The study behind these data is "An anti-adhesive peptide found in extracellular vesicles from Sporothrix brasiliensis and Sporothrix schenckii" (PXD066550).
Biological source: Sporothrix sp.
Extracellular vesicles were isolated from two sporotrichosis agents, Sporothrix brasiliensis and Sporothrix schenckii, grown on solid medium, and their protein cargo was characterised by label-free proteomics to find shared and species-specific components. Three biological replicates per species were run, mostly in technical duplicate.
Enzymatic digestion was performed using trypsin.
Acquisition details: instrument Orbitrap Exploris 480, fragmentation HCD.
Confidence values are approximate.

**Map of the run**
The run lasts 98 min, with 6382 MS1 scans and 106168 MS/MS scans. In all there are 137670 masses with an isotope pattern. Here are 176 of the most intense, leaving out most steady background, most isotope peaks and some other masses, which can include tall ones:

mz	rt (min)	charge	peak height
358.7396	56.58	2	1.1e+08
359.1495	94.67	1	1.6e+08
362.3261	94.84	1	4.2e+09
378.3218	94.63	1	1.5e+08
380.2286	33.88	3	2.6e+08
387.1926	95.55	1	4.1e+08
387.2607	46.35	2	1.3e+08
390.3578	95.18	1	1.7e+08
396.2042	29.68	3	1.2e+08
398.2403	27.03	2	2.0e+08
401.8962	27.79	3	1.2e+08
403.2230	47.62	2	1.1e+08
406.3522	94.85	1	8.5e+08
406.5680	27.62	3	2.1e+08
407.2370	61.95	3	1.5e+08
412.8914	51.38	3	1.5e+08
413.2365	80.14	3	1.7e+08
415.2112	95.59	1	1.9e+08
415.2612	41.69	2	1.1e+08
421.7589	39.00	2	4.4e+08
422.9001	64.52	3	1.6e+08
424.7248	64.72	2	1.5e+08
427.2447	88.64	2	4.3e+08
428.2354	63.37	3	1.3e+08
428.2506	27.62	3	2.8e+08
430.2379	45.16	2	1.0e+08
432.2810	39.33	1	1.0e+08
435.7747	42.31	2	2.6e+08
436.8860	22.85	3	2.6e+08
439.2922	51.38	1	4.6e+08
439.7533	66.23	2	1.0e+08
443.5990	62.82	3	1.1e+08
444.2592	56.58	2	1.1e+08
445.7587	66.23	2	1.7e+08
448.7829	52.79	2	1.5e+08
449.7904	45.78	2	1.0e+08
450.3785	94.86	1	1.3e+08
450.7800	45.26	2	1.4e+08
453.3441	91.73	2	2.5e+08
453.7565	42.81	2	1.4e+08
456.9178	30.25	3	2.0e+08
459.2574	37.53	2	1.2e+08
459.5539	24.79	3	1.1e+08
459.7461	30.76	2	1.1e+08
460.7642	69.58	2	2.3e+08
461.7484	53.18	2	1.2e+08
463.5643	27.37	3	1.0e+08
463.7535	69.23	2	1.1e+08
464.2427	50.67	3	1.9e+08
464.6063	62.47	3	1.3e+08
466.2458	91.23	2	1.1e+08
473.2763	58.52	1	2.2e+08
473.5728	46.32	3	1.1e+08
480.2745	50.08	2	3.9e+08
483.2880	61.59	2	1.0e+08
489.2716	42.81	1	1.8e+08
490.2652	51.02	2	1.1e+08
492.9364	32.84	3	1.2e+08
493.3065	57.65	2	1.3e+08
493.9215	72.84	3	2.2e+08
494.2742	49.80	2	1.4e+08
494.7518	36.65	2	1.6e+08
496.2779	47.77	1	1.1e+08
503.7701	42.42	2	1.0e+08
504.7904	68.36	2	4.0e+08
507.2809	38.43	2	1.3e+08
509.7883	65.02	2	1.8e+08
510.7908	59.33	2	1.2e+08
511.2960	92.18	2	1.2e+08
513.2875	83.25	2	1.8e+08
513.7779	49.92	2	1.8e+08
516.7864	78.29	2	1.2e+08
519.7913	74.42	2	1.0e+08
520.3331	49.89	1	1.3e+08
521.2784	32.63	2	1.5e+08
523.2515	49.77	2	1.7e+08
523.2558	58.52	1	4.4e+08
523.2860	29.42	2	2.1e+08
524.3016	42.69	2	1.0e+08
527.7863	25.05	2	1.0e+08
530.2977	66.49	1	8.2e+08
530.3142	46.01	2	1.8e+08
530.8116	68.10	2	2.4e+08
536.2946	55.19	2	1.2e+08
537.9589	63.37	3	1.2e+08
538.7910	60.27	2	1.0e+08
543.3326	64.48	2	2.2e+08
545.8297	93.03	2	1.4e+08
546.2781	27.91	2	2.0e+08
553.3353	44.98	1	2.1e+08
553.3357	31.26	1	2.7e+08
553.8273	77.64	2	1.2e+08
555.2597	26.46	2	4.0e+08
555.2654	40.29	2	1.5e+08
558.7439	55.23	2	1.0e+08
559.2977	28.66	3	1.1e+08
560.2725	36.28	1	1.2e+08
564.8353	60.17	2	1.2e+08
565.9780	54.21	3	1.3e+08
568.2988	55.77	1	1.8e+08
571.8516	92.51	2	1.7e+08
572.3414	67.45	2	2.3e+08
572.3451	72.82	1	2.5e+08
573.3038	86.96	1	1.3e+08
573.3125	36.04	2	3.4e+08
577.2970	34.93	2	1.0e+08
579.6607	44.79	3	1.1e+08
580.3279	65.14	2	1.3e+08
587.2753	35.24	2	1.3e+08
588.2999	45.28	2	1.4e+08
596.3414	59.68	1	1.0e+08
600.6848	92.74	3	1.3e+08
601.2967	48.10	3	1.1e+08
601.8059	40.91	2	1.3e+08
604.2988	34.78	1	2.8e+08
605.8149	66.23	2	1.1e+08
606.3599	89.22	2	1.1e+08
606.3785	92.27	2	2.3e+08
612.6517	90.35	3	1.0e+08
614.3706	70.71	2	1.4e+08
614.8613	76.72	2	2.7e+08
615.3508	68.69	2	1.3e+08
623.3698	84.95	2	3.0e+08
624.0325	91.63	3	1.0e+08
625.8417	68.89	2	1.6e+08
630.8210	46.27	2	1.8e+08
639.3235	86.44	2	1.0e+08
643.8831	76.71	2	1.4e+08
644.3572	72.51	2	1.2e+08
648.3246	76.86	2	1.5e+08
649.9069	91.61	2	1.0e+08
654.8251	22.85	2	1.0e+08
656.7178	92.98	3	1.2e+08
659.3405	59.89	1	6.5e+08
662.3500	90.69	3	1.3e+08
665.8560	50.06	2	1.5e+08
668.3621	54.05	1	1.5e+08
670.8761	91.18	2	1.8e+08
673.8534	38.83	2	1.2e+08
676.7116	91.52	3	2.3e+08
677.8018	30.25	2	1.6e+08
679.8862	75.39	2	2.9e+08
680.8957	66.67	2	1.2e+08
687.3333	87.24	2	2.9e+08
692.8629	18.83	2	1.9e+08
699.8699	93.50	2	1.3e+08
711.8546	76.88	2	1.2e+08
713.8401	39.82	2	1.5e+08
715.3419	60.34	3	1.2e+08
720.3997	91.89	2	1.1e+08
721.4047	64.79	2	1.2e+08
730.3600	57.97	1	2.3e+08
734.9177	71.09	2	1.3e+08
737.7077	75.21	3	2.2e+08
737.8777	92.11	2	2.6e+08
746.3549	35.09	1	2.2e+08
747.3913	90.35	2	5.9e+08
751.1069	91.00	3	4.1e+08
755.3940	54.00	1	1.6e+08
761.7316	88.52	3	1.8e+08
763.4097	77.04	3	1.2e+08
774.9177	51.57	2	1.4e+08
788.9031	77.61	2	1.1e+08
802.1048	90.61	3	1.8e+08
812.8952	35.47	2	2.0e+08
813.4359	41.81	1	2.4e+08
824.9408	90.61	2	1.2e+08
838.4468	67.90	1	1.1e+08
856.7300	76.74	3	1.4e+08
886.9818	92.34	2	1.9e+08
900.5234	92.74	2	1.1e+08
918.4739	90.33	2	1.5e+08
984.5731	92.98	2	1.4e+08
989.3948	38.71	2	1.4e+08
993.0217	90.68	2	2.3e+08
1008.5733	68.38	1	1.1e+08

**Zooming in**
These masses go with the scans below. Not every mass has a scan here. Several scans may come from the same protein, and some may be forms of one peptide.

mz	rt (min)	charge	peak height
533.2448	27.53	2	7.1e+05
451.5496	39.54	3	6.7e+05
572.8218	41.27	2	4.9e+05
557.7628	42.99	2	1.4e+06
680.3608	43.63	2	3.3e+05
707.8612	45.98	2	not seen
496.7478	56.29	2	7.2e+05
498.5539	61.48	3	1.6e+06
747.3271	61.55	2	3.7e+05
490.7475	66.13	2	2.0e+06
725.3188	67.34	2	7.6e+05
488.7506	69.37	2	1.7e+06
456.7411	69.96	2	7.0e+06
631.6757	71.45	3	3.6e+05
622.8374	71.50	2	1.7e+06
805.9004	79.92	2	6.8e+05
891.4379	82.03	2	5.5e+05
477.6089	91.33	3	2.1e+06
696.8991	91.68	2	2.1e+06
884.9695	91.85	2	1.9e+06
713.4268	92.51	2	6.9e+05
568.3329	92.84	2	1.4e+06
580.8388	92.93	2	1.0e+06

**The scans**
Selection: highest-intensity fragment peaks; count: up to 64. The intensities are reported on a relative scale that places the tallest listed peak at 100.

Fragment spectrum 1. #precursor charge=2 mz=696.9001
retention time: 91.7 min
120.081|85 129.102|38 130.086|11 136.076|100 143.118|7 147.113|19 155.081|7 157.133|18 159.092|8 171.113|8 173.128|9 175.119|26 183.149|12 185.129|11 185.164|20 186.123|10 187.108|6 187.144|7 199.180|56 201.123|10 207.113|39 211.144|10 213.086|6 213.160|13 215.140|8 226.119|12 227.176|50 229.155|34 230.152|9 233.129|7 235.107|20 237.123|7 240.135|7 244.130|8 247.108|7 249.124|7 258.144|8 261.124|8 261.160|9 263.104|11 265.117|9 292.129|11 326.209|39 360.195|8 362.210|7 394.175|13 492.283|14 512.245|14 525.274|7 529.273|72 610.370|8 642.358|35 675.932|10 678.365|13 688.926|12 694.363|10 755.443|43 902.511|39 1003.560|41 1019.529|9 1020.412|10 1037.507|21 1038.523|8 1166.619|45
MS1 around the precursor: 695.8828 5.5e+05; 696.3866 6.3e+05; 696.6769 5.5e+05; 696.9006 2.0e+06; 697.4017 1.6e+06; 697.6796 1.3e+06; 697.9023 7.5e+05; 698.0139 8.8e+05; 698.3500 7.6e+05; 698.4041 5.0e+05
Fragment assignments: 136.076 -> imm. Y; 120.081 -> imm. F; 529.273 -> y5; 199.180 -> a2; 227.176 -> b2; 1166.619 -> y10; 755.443 -> y7; 1003.560 -> y9; 902.511 -> y8; 642.358 -> y6; 175.119 -> y1; 512.245 -> y5-NH3; 183.149 -> int. LP-CO; 226.119 -> int. PGA; 211.144 -> int. LP; 265.117 -> int. YT; 261.160 -> int. FL; 249.124 -> int. TF; 155.081 -> int. PG; 362.210 -> int. TFL; 525.274 -> int. LYTF; 237.123 -> int. YT-CO; 247.108 -> int. YT-H2O
Interpretation: ILYTFLLPGAER (confident, 99%)
From: Bud site selection protein, Revert to axial protein 1 (RAX1, A0ABP0AKK7, Sporothrix eucalyptigena)

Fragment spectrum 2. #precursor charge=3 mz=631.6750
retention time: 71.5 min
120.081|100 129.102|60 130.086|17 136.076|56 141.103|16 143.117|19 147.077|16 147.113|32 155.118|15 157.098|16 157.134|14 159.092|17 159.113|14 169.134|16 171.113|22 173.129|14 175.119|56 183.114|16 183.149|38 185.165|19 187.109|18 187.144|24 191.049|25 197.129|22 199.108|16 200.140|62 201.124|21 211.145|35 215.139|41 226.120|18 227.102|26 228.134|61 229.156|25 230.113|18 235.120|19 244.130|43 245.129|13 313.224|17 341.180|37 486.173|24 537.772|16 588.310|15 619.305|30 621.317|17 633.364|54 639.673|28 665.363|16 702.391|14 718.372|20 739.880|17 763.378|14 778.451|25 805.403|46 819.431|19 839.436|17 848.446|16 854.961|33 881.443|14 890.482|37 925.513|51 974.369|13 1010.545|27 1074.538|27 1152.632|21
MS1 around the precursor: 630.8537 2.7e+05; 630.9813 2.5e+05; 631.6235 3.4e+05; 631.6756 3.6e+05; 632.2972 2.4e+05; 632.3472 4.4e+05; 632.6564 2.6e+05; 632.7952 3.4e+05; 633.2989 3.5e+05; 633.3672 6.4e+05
Fragment assignments: 175.119 -> y1; 215.139 -> b2; 890.482 -> y16^2+; 187.144 -> a2; 197.129 -> b2-H2O; 739.880 -> y13^2+; 839.436 -> y7; 881.443 -> y16-H2O^2+; 702.391 -> y6
Interpretation: LTLSPIATEQHVDEAIR (probable, 90%)
From: DNA replication licensing factor MCM5 (MCM5, A0ABP0AQ08, Sporothrix eucalyptigena)
Further peaks fit a co-eluting peptide: HSM[+15.9949]NPFDELSVEESVR, 3+, precursor 631.29. Ions: 486.173 -> b4; 619.305 -> y5; 718.372 -> y6; 805.403 -> y7; 974.369 -> b8

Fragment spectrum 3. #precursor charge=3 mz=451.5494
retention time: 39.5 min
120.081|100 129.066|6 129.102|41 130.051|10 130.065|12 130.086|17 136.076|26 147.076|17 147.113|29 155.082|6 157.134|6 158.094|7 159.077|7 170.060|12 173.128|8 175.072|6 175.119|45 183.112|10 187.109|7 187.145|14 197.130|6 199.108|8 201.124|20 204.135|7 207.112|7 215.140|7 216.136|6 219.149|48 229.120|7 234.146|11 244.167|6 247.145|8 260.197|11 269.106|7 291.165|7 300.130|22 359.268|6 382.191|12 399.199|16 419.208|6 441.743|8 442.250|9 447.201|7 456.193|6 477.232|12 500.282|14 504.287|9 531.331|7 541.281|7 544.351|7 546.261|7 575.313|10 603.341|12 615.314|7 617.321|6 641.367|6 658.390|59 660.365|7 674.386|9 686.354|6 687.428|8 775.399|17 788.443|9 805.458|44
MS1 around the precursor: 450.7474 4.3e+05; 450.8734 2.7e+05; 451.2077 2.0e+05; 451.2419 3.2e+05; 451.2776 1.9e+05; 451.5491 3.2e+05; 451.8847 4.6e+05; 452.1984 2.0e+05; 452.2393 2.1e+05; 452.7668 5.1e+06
Fragment assignments: 120.081 -> imm. F; 175.119 -> y1; 201.124 -> a2; 775.399 -> y6; 229.120 -> b2; 660.365 -> y5; 531.331 -> y4; 158.094 -> y1-NH3
Interpretation: VEDSFDEDLKR (likely, 80%)
From: Vacuolar protein sorting-associated protein 27 (VPS27, A0ABP0DFN5, Sporothrix epigloea), if the peptide is right

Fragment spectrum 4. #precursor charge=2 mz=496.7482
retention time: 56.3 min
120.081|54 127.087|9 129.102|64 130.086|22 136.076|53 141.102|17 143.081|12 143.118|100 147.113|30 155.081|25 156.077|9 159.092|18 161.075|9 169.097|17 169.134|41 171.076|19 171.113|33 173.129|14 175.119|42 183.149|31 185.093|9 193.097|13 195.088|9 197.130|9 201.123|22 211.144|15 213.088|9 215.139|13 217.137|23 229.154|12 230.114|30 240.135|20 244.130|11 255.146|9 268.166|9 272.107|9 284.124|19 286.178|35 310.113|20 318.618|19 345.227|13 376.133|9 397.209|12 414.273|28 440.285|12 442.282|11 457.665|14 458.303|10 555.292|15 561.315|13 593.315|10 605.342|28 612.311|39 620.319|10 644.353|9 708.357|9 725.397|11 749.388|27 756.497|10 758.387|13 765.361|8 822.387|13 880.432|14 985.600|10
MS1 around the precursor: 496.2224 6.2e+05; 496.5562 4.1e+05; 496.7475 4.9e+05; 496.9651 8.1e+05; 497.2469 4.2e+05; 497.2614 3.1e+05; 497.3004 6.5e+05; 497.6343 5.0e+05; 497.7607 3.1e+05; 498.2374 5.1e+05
Fragment assignments: 143.118 -> a2; 129.102 -> y1-H2O; 171.113 -> b2; 147.113 -> y1; 130.086 -> y1-NH3; 159.092 -> imm. W; 822.387 -> y6; 758.387 -> y6-CH4SO; 593.315 -> y4
Interpretation: GLDNWM[+15.9949]IK (probable, 90%)
From: 1-phosphatidylinositol 4-kinase (lsb6, A0ABP0BAZ4, Sporothrix eucalyptigena)

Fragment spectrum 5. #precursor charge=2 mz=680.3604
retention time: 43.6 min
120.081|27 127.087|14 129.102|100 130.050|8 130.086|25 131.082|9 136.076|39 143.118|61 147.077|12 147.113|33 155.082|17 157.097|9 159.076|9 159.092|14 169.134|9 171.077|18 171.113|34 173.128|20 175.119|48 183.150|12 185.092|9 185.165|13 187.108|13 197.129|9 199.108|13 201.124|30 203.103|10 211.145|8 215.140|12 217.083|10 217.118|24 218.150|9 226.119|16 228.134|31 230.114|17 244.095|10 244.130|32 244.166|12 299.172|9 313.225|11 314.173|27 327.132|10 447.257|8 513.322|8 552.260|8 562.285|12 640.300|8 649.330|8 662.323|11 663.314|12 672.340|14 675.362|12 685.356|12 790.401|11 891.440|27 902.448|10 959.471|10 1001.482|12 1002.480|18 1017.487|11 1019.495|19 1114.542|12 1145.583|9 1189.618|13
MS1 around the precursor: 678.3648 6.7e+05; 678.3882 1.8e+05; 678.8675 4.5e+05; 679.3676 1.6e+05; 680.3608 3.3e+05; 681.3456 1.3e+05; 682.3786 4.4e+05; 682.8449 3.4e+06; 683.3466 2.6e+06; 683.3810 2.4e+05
Fragment assignments: 129.102 -> y1-H2O; 143.118 -> a2; 171.113 -> b2; 147.113 -> y1; 228.134 -> b3; 201.124 -> y2-NH3; 891.440 -> y8; 130.086 -> y1-NH3; 1019.495 -> y9; 1002.480 -> y9-NH3; 1189.618 -> y11; 1001.482 -> y9-H2O; 562.285 -> y5; 675.362 -> y6; 685.356 -> b7; 790.401 -> y7; 299.172 -> int. GIQ; 218.150 -> y2; 447.257 -> y4
Interpretation: AVGIQTDIDQTAK (confident, 99%)
From: DNA replication licensing factor MCM5 (MCM5, A0ABP0AQ08, Sporothrix eucalyptigena)

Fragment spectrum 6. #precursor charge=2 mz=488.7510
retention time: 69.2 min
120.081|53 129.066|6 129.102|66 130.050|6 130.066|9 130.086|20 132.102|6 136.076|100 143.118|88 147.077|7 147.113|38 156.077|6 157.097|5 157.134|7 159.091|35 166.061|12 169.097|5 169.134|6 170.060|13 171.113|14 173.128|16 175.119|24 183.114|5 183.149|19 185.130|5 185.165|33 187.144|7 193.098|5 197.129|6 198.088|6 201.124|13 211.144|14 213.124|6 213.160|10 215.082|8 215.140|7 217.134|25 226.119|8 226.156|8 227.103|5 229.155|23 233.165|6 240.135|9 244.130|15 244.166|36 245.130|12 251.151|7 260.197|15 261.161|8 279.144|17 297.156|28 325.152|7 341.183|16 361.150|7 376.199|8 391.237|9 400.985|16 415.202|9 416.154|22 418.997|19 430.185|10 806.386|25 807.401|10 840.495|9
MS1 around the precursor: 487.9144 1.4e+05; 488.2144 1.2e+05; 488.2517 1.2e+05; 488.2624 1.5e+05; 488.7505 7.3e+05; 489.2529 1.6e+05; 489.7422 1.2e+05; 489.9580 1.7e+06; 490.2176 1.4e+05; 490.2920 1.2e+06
Against scan 4, this peptide measures about 15.99 Da lighter. Recurring here: that scan's b2 and y1. Moved by the same mass: scan 4's y6 to 806.386.
Fragment assignments: 143.118 -> a2; 129.102 -> y1-H2O; 147.113 -> y1; 159.091 -> imm. W; 806.386 -> y6; 416.154 -> int. DNW; 130.086 -> y1-NH3; 260.197 -> y2; 171.113 -> b2; 391.237 -> y3
Interpretation: GLDNWMIK (probable, 95%)
From: 1-phosphatidylinositol 4-kinase (lsb6, A0ABP0BAZ4, Sporothrix eucalyptigena)

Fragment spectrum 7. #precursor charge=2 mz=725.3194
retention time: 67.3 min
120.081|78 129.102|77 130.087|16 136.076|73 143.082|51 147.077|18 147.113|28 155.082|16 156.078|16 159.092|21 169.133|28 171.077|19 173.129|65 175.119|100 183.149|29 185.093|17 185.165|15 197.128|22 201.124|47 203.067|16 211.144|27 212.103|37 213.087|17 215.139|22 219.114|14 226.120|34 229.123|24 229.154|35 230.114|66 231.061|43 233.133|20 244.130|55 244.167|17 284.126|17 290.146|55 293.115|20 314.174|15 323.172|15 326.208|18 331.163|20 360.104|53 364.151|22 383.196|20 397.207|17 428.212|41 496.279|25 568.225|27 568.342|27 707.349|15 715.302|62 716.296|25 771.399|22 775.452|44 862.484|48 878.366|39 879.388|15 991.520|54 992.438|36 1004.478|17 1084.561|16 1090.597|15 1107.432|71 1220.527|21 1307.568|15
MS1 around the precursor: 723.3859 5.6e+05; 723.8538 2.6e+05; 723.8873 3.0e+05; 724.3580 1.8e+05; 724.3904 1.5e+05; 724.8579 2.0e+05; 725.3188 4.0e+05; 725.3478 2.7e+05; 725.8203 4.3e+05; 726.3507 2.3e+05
Fragment assignments: 175.119 -> y1; 120.081 -> imm. F; 136.076 -> imm. Y; 1107.432 -> y8; 230.114 -> b3; 715.302 -> y5; 290.146 -> y2; 143.082 -> b2; 878.366 -> y6; 212.103 -> b3-H2O; 568.225 -> y4; 1220.527 -> y9; 1307.568 -> y10
Interpretation: AASLDNYFYDDR (confident, 99%)
From: 1-phosphatidylinositol 4-kinase (lsb6, A0ABP0BAZ4, Sporothrix eucalyptigena)

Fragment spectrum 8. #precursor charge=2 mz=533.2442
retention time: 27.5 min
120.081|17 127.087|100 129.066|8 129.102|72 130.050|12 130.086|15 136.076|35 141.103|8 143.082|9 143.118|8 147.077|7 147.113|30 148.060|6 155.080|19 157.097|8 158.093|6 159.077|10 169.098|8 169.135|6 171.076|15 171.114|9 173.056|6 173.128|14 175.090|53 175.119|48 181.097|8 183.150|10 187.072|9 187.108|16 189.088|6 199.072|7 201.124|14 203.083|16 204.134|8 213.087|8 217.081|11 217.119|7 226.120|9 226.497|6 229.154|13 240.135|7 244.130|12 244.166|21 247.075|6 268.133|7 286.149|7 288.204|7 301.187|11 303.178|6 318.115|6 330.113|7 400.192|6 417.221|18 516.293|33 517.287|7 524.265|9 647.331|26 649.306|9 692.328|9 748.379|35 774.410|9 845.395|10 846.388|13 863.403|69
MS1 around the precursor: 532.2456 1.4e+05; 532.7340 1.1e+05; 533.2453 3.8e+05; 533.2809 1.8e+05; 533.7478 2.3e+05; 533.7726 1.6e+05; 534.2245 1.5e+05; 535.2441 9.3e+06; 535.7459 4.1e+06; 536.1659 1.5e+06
Fragment assignments: 863.403 -> y7; 175.090 -> a2; 175.119 -> y1; 748.379 -> y6; 516.293 -> y4; 647.331 -> y5; 417.221 -> y3; 203.083 -> b2; 846.388 -> y7-NH3; 845.395 -> y7-H2O; 286.149 -> y2-NH3; 318.115 -> b3; 158.093 -> y1-NH3; 303.178 -> y2; 400.192 -> y3-NH3
Interpretation: AMDTMVNQR (confident, 99%)
From: Vacuolar protein sorting-associated protein vps5 (vps5, A0ABP0CCV5, Sporothrix eucalyptigena)

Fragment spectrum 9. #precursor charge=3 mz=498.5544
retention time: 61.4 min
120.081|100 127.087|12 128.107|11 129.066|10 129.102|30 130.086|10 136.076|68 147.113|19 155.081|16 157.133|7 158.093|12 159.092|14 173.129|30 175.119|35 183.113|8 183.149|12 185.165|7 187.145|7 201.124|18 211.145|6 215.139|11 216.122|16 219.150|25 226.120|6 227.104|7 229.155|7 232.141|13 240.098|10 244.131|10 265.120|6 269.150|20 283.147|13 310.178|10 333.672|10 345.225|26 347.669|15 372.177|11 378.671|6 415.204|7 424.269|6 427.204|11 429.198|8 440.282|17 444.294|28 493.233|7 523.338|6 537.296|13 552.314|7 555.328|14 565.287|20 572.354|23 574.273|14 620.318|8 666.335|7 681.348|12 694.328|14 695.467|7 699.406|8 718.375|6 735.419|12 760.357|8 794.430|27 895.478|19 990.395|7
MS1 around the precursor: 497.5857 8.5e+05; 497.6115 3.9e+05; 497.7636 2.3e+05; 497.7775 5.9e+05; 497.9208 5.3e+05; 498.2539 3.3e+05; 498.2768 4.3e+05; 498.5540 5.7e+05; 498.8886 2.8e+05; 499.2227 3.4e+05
Fragment assignments: 120.081 -> imm. F; 175.119 -> y1; 219.150 -> a2; 159.092 -> imm. W; 574.273 -> y4; 158.093 -> y1-NH3; 427.204 -> y3; 760.357 -> y5
Interpretation: FVEQDDWFHDR (confident, 99%)
From: Vacuolar protein sorting-associated protein vps5 (vps5, A0ABP0CCV5, Sporothrix eucalyptigena)

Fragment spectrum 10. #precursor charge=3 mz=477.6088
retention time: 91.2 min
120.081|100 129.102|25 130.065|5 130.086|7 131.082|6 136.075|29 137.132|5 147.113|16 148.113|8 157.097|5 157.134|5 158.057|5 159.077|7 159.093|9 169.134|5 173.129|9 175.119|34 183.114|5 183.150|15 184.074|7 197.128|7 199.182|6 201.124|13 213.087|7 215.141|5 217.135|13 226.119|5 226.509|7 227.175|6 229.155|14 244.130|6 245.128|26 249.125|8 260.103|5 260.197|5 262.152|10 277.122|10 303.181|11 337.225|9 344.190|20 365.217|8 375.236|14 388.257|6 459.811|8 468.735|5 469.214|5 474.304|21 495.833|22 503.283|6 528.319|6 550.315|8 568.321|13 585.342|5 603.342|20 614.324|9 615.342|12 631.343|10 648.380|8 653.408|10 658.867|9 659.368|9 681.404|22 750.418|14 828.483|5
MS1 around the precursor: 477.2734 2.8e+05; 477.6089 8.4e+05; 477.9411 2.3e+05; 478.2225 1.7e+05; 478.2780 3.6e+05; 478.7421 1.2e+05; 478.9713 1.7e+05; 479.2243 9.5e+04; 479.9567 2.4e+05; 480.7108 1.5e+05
Fragment assignments: 120.081 -> imm. F; 175.119 -> y1; 245.128 -> y2-NH3; 681.404 -> b6; 474.304 -> y4; 603.342 -> y5; 375.236 -> y3; 750.418 -> y6; 568.321 -> b5; 653.408 -> a6; 262.152 -> y2; 550.315 -> b5-H2O; 585.342 -> b10^2+; 828.483 -> b7
Interpretation: NRLPSLFEVLSR (probable, 95%)
From: Bud site selection protein, Revert to axial protein 1 (RAX1, A0ABP0AKK7, Sporothrix eucalyptigena)

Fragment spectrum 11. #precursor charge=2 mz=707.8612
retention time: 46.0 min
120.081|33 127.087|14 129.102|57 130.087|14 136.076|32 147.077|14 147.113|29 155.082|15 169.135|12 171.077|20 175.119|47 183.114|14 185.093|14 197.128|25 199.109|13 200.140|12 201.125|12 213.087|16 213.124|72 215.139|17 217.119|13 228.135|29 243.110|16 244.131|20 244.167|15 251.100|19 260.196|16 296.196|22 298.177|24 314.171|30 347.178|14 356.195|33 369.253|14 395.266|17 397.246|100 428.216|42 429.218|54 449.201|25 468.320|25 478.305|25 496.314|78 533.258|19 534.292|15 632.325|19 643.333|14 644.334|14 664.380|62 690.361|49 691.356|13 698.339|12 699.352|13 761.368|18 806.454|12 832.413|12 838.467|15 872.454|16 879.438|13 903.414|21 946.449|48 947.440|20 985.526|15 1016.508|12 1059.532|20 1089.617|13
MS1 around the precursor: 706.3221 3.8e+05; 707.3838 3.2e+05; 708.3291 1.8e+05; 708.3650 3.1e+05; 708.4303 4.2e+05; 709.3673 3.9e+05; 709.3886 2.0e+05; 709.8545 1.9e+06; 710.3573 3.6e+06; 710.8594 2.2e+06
Fragment assignments: 129.102 -> y1-H2O; 946.449 -> y9; 356.195 -> b3; 228.135 -> b2; 147.113 -> y1; 1059.532 -> y10; 533.258 -> y5; 632.325 -> y6; 761.368 -> y7; 130.087 -> y1-NH3; 699.352 -> precursor-NH3^2+; 832.413 -> y8; 200.140 -> a2
Interpretation: LNQINAEVADAEK (confident, 98%)
From: Vacuolar protein sorting-associated protein vps5 (vps5, A0ABP0CCV5, Sporothrix eucalyptigena)

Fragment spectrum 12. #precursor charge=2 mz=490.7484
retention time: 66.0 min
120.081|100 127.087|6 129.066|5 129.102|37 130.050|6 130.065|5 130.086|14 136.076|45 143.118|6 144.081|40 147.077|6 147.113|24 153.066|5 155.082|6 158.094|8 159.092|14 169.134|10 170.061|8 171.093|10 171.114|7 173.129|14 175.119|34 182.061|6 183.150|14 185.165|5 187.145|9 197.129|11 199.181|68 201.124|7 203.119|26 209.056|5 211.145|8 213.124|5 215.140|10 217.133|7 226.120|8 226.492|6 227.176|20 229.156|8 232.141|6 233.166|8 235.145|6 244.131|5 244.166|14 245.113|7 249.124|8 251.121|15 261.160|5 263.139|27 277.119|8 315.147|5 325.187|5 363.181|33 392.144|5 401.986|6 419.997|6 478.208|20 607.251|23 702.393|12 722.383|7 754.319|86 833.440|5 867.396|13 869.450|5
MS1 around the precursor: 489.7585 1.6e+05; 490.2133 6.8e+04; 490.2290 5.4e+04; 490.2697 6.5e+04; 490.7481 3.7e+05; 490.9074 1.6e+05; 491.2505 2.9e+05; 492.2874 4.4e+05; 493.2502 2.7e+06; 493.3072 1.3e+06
Fragment assignments: 120.081 -> imm. F; 754.319 -> y6; 199.181 -> a2; 175.119 -> y1; 363.181 -> y3; 607.251 -> y5; 227.176 -> b2; 478.208 -> y4; 867.396 -> y7; 233.166 -> int. LF-CO; 249.124 -> int. FE-CO; 158.094 -> y1-NH3; 277.119 -> int. FE; 232.141 -> y2; 392.144 -> int. FED; 261.160 -> int. LF
Interpretation: LLFEDMGR (confident, 99%)
From: Vacuolar protein sorting-associated protein vps5 (vps5, A0ABP0CCV5, Sporothrix eucalyptigena)

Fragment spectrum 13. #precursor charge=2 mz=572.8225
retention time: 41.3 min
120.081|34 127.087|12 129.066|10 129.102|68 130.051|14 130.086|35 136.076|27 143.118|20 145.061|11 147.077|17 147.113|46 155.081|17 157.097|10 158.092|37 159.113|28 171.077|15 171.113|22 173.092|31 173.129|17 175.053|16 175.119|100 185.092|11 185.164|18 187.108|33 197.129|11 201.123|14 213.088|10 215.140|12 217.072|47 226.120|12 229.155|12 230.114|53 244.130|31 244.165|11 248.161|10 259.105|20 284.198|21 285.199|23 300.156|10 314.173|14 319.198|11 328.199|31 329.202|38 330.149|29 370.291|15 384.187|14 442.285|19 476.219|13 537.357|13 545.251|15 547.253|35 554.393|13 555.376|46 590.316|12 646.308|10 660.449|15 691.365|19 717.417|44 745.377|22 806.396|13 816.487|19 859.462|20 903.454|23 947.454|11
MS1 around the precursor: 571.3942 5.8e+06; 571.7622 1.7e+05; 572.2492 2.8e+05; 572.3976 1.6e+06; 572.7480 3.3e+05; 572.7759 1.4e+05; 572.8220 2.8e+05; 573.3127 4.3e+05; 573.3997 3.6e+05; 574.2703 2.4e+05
Fragment assignments: 129.102 -> y1-H2O; 147.113 -> y1; 130.086 -> y1-NH3; 187.108 -> b2; 159.113 -> a2; 745.377 -> y7; 545.251 -> y5; 646.308 -> y6
Interpretation: SVLVVTPDGEK picked at isotope +1 (likely, 65%)
From: Bud site selection protein, Revert to axial protein 1 (RAX1, A0ABP0AKK7, Sporothrix eucalyptigena), if the peptide is right

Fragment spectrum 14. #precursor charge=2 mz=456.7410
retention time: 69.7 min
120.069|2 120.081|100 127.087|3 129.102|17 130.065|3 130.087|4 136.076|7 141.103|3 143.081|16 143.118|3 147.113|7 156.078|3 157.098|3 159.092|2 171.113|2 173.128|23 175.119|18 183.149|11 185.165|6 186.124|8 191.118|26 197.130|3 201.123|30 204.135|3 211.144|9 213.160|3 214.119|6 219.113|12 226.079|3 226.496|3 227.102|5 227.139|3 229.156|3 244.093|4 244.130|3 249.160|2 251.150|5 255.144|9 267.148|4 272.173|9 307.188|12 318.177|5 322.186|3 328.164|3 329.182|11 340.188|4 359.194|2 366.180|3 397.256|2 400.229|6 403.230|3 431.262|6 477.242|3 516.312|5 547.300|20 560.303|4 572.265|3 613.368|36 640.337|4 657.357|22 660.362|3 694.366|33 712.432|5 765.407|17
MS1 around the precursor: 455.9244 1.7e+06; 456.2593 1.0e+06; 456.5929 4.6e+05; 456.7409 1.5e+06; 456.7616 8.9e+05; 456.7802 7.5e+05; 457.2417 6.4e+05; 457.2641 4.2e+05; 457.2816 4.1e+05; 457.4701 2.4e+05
Fragment assignments: 120.081 -> imm. F; 694.366 -> y5; 191.118 -> a2; 547.300 -> y4; 175.119 -> y1; 765.407 -> y6; 219.113 -> b2; 272.173 -> y2; 255.144 -> y2-NH3; 400.229 -> y3; 366.180 -> b3
Interpretation: FAFFQPR (confident, 99%)
From: GDP-mannose transporter (SEPCBS57363_005747, A0ABP0E0F4, Sporothrix epigloea)

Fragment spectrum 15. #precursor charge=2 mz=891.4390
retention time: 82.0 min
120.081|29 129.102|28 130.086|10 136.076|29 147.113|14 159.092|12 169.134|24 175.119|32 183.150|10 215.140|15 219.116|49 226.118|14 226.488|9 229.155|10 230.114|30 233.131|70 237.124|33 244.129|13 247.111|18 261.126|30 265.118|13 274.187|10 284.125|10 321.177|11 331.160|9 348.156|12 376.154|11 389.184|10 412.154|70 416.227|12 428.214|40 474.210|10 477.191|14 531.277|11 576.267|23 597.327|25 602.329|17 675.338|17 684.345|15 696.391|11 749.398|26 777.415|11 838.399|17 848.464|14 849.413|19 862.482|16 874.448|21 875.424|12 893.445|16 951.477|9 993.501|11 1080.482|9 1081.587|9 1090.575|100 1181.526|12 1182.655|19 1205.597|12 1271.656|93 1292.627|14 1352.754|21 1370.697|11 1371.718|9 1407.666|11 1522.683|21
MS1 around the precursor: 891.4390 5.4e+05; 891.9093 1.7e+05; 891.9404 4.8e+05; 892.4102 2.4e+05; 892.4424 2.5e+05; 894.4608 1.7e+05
Fragment assignments: 1271.656 -> y11; 412.154 -> b3; 237.124 -> a2; 136.076 -> imm. Y; 129.102 -> y1-H2O; 597.327 -> y5; 576.267 -> int. PYTDV; 247.111 -> b2-H2O; 675.338 -> int. PYTDVV; 147.113 -> y1; 265.118 -> b2; 348.156 -> b3-CH4SO; 696.391 -> y6; 321.177 -> y3; 130.086 -> y1-NH3
Interpretation: TYM[+15.9949]VPYTDVVYLSSK (confident, 99%)
From: 1-phosphatidylinositol 4-kinase (lsb6, A0ABP0BAZ4, Sporothrix eucalyptigena)
Further peaks fit a co-eluting peptide: M[+15.9949]IDDSDPMLFAQEVR, 2+, precursor 891.91. Ions: 175.119 -> y1; 261.126 -> b2; 274.187 -> y2; 376.154 -> b3; 602.329 -> y5; 749.398 -> y6; 862.482 -> y7; 1090.575 -> y9; 1205.597 -> y10; 1292.627 -> y11; 1407.666 -> y12; 1522.683 -> y13

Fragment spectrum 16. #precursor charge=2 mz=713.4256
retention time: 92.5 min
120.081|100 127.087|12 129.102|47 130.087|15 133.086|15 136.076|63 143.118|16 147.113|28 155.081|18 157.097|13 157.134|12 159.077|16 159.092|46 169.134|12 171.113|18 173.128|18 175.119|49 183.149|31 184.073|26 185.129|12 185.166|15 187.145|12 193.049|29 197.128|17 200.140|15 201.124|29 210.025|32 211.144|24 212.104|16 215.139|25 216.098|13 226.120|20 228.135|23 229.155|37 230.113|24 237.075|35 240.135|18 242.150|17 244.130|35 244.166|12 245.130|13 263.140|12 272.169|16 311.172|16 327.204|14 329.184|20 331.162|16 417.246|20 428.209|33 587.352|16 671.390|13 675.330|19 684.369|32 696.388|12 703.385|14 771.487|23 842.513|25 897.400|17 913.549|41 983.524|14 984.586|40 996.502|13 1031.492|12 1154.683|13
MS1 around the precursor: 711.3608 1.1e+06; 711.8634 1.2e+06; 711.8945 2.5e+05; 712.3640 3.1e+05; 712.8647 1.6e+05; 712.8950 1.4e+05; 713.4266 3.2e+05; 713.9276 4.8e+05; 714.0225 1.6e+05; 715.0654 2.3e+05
Fragment assignments: 129.102 -> y1-H2O; 913.549 -> y11; 984.586 -> y12; 201.124 -> y2-NH3; 147.113 -> y1; 842.513 -> y10; 228.135 -> int. GLG; 417.246 -> y5; 329.184 -> b4; 242.150 -> int. GIA; 159.077 -> b2; 311.172 -> b4-H2O; 587.352 -> y7; 130.087 -> y1-NH3; 200.140 -> y2-H2O; 327.204 -> int. IAAA; 1154.683 -> y14; 244.166 -> a3
Interpretation: TGLGIAAAALAVAGAAK (possible, 50%); else TGLGLAAAALAVAGAAK (possible, 50%)
From: DUF3824 domain-containing protein (SEUCBS140593_004662, A0ABP0BQ57, Sporothrix eucalyptigena)

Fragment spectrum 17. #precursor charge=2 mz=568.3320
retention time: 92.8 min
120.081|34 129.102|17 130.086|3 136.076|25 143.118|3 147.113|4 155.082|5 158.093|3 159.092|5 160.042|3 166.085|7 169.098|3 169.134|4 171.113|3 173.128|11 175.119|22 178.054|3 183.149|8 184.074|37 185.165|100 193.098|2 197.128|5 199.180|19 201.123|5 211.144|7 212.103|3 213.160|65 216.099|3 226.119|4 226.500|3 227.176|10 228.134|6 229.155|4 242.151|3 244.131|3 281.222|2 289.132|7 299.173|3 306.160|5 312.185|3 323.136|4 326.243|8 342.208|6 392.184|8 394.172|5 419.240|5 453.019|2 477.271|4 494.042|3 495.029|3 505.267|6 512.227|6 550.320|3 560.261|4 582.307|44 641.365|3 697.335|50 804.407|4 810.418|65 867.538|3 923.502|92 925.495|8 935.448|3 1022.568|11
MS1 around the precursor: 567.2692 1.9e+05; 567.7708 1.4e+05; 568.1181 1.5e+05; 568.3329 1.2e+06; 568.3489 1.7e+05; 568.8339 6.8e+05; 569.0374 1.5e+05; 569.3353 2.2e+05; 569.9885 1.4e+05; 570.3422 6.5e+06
Fragment assignments: 185.165 -> a2; 923.502 -> y7; 213.160 -> b2; 810.418 -> y6; 697.335 -> y5; 582.307 -> y4; 136.076 -> imm. Y; 175.119 -> y1; 199.180 -> int. IL-CO; 1022.568 -> y8; 227.176 -> int. IL; 326.243 -> b3; 392.184 -> int. LDY; 289.132 -> y2-NH3; 505.267 -> int. ILDY; 419.240 -> y3; 306.160 -> y2; 158.093 -> y1-NH3
Interpretation: LVILDYIMR (confident, 99%)
From: 1-phosphatidylinositol 4-kinase (lsb6, A0ABP0BAZ4, Sporothrix eucalyptigena)

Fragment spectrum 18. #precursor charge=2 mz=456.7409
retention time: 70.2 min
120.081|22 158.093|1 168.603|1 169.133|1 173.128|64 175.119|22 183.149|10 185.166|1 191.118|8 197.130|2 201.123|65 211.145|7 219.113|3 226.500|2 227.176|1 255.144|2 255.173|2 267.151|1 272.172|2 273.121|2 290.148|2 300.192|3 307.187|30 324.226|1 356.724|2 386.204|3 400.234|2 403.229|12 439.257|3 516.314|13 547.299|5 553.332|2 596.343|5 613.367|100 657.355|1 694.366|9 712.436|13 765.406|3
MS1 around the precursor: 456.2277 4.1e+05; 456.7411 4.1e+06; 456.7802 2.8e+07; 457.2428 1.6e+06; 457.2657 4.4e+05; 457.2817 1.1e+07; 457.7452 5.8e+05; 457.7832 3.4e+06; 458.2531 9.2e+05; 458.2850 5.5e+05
Same precursor as scan 14. The peaks in common include that scan's b2, y1, y2, y3, y4, y5 and y6.
Fragment assignments: 120.081 -> imm. F; 175.119 -> y1; 694.366 -> y5; 191.118 -> a2; 547.299 -> y4; 219.113 -> b2; 765.406 -> y6; 255.144 -> y2-NH3; 272.172 -> y2; 400.234 -> y3; 158.093 -> y1-NH3
Interpretation: FAFFQPR (confident, 99%)
From: GDP-mannose transporter (SEPCBS57363_005747, A0ABP0E0F4, Sporothrix epigloea)

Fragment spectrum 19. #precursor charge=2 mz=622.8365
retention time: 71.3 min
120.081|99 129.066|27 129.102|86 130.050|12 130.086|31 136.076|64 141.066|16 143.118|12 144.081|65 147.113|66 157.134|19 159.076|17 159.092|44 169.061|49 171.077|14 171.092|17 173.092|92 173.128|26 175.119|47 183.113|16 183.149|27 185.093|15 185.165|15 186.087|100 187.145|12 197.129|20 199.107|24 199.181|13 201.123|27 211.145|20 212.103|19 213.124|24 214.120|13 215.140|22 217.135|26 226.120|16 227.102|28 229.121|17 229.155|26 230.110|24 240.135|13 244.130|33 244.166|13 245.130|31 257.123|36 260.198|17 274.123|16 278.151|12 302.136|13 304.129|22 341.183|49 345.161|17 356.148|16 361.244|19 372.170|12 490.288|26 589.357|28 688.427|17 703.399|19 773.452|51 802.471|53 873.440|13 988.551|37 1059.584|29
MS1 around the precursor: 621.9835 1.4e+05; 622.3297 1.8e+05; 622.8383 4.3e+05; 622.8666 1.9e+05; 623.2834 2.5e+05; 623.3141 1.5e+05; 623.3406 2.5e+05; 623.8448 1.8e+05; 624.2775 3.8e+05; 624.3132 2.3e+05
Fragment assignments: 186.087 -> b2; 129.102 -> y1-H2O; 147.113 -> y1; 802.471 -> y7; 169.061 -> b2-NH3; 159.092 -> imm. W; 988.551 -> y8; 257.123 -> b3; 130.086 -> y1-NH3; 1059.584 -> y9; 589.357 -> y5; 490.288 -> y4; 361.244 -> y3; 688.427 -> y6; 260.198 -> y2; 372.170 -> int. AWN
Interpretation: GQAWNVVETLK (confident, 99%)
From: 1-phosphatidylinositol 4-kinase (lsb6, A0ABP0BAZ4, Sporothrix eucalyptigena)

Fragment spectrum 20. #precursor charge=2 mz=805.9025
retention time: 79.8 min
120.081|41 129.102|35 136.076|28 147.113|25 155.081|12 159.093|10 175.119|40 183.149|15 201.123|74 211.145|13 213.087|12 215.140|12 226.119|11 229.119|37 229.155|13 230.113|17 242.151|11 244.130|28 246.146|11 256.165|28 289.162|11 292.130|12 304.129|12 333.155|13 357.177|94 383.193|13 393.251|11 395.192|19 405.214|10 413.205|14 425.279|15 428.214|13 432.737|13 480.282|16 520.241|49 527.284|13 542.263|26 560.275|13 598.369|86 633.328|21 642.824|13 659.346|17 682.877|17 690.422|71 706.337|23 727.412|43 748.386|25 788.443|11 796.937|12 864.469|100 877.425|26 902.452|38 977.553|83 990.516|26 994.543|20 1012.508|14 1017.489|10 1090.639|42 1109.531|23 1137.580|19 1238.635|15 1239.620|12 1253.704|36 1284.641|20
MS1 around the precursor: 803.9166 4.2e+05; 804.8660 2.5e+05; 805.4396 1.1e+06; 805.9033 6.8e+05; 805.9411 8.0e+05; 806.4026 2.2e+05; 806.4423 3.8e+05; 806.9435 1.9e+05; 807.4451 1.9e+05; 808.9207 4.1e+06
Fragment assignments: 120.081 -> imm. F; 129.102 -> y1-H2O; 244.130 -> b3; 990.516 -> y9; 877.425 -> y8; 748.386 -> y7; 147.113 -> y1; 1137.580 -> y10; 1238.635 -> y11; 226.119 -> b3-H2O
Interpretation: SGVETFLESSVEAQK (probable, 90%)
From: Vacuolar protein sorting-associated protein vps5 (vps5, A0ABP0CCV5, Sporothrix eucalyptigena)

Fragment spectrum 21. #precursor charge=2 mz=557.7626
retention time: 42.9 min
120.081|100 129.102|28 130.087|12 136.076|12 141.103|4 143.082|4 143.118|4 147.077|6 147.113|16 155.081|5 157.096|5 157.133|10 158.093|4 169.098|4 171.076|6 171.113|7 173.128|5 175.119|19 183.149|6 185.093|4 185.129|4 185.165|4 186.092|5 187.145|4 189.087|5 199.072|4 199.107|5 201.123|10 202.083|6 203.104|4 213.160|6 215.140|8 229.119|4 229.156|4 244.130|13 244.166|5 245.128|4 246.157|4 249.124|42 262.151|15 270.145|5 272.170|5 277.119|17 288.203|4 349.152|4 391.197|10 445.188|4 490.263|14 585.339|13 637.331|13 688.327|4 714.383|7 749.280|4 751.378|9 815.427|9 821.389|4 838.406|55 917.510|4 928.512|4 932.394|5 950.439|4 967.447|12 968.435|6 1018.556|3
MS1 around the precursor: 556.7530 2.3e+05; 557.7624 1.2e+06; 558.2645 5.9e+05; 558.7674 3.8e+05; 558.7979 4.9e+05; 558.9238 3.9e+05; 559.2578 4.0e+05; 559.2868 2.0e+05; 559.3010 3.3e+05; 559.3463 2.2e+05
Fragment assignments: 120.081 -> imm. F; 838.406 -> y7; 249.124 -> a2; 175.119 -> y1; 277.119 -> b2; 262.151 -> y2; 490.263 -> y4; 637.331 -> y5; 967.447 -> y8; 201.123 -> int. VE-CO; 391.197 -> y3; 751.378 -> y6; 202.083 -> int. SN; 229.119 -> int. VE; 349.152 -> int. SNF; 158.093 -> y1-NH3; 245.128 -> y2-NH3
Interpretation: FESNFVESR (confident, 99%)
From: Vacuolar protein sorting-associated protein vps5 (vps5, A0ABP0CCV5, Sporothrix eucalyptigena)

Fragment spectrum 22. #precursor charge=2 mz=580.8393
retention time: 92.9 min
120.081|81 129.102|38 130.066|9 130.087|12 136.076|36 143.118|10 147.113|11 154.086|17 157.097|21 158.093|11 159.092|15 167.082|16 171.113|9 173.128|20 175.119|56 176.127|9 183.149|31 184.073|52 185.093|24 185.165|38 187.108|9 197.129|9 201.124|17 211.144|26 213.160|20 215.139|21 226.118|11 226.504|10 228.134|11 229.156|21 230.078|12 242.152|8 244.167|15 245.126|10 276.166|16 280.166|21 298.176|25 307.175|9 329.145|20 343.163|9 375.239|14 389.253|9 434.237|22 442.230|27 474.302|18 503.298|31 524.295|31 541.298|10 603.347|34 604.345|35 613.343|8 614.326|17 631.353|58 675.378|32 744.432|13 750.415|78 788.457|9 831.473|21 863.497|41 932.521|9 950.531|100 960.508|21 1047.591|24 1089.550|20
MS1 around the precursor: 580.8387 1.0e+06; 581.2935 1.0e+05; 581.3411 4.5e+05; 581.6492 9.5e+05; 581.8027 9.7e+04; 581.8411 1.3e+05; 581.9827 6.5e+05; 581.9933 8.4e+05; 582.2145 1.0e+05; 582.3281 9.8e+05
Against scan 10, the neutral mass is about 270.14 Da lighter. The peaks in common include that scan's y1, y3, y4, y5 and y6. Shifted by that mass: that scan's b5 to 298.176 (b3 here).
Fragment assignments: 950.531 -> y8; 120.081 -> imm. F; 750.415 -> y6; 175.119 -> y1; 863.497 -> y7; 185.165 -> int. VL-CO; 603.347 -> y5; 183.149 -> a2; 524.295 -> y9^2+; 211.144 -> b2; 298.176 -> b3; 185.093 -> int. PS; 1047.591 -> y9; 157.097 -> int. PS-CO; 280.166 -> b3-H2O; 213.160 -> int. VL; 173.128 -> int. SL-CO; 474.302 -> y4; 201.124 -> int. SL; 167.082 -> int. PS-H2O; 375.239 -> y3; 158.093 -> y1-NH3; 245.126 -> y2-NH3; 932.521 -> y8-H2O
Interpretation: LPSLFEVLSR (confident, 99%)
From: Bud site selection protein, Revert to axial protein 1 (RAX1, A0ABP0AKK7, Sporothrix eucalyptigena)

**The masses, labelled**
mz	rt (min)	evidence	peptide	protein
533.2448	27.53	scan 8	AMDTMVNQR	vps5
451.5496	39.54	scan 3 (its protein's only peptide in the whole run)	VEDSFDEDLKR (uncertain)	VPS27, if the peptide is right (rests on one peptide)
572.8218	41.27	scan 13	SVLVVTPDGEK picked at isotope +1 (uncertain)	RAX1, if the peptide is right
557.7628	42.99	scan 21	FESNFVESR	vps5
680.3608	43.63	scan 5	AVGIQTDIDQTAK	MCM5
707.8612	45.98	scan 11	LNQINAEVADAEK	vps5
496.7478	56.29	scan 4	GLDNWM[+15.9949]IK	lsb6
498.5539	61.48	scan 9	FVEQDDWFHDR	vps5
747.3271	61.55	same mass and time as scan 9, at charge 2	FVEQDDWFHDR	vps5
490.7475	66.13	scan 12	LLFEDMGR	vps5
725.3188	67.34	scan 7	AASLDNYFYDDR	lsb6
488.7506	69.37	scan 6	GLDNWMIK	lsb6
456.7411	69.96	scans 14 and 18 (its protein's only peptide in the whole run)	FAFFQPR	GDP-mannose transporter (A0ABP0E0F4) (rests on one peptide)
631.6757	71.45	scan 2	LTLSPIATEQHVDEAIR	MCM5
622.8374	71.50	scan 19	GQAWNVVETLK	lsb6
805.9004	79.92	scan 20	SGVETFLESSVEAQK	vps5
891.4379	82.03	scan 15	TYM[+15.9949]VPYTDVVYLSSK	lsb6
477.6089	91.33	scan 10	NRLPSLFEVLSR	RAX1
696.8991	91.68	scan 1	ILYTFLLPGAER	RAX1
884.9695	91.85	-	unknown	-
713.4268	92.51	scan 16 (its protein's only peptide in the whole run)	TGLGIAAAALAVAGAAK (I or L uncertain)	DUF3824 domain-containing protein (A0ABP0BQ57) (rests on one peptide)
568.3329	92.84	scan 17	LVILDYIMR	lsb6
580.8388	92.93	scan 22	LPSLFEVLSR	RAX1

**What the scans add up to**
- Scans 1, 10 and 22: 3 peptides of Bud site selection protein, Revert to axial protein 1 (RAX1, A0ABP0AKK7, Sporothrix eucalyptigena). These scans cover residues 19-30 and 182-193 of its 364 residues. Scan 13 may belong here too.
- Scans 2 and 5: 2 peptides of DNA replication licensing factor MCM5 (MCM5, A0ABP0AQ08, Sporothrix eucalyptigena). These scans cover residues 289-301 and 619-635 of its 746 residues.
- Scans 4, 6, 7, 15, 17 and 19: 5 peptides of 1-phosphatidylinositol 4-kinase (lsb6, A0ABP0BAZ4, Sporothrix eucalyptigena). These scans cover residues 253-267, 410-418, 423-430, 601-611 and 857-868 of its 909 residues.
- Scans 8, 9, 11, 12, 20 and 21: 6 peptides of Vacuolar protein sorting-associated protein vps5 (vps5, A0ABP0CCV5, Sporothrix eucalyptigena). These scans cover residues 262-270, 336-346, 363-371, 482-494, 501-508 and 527-541 of its 593 residues.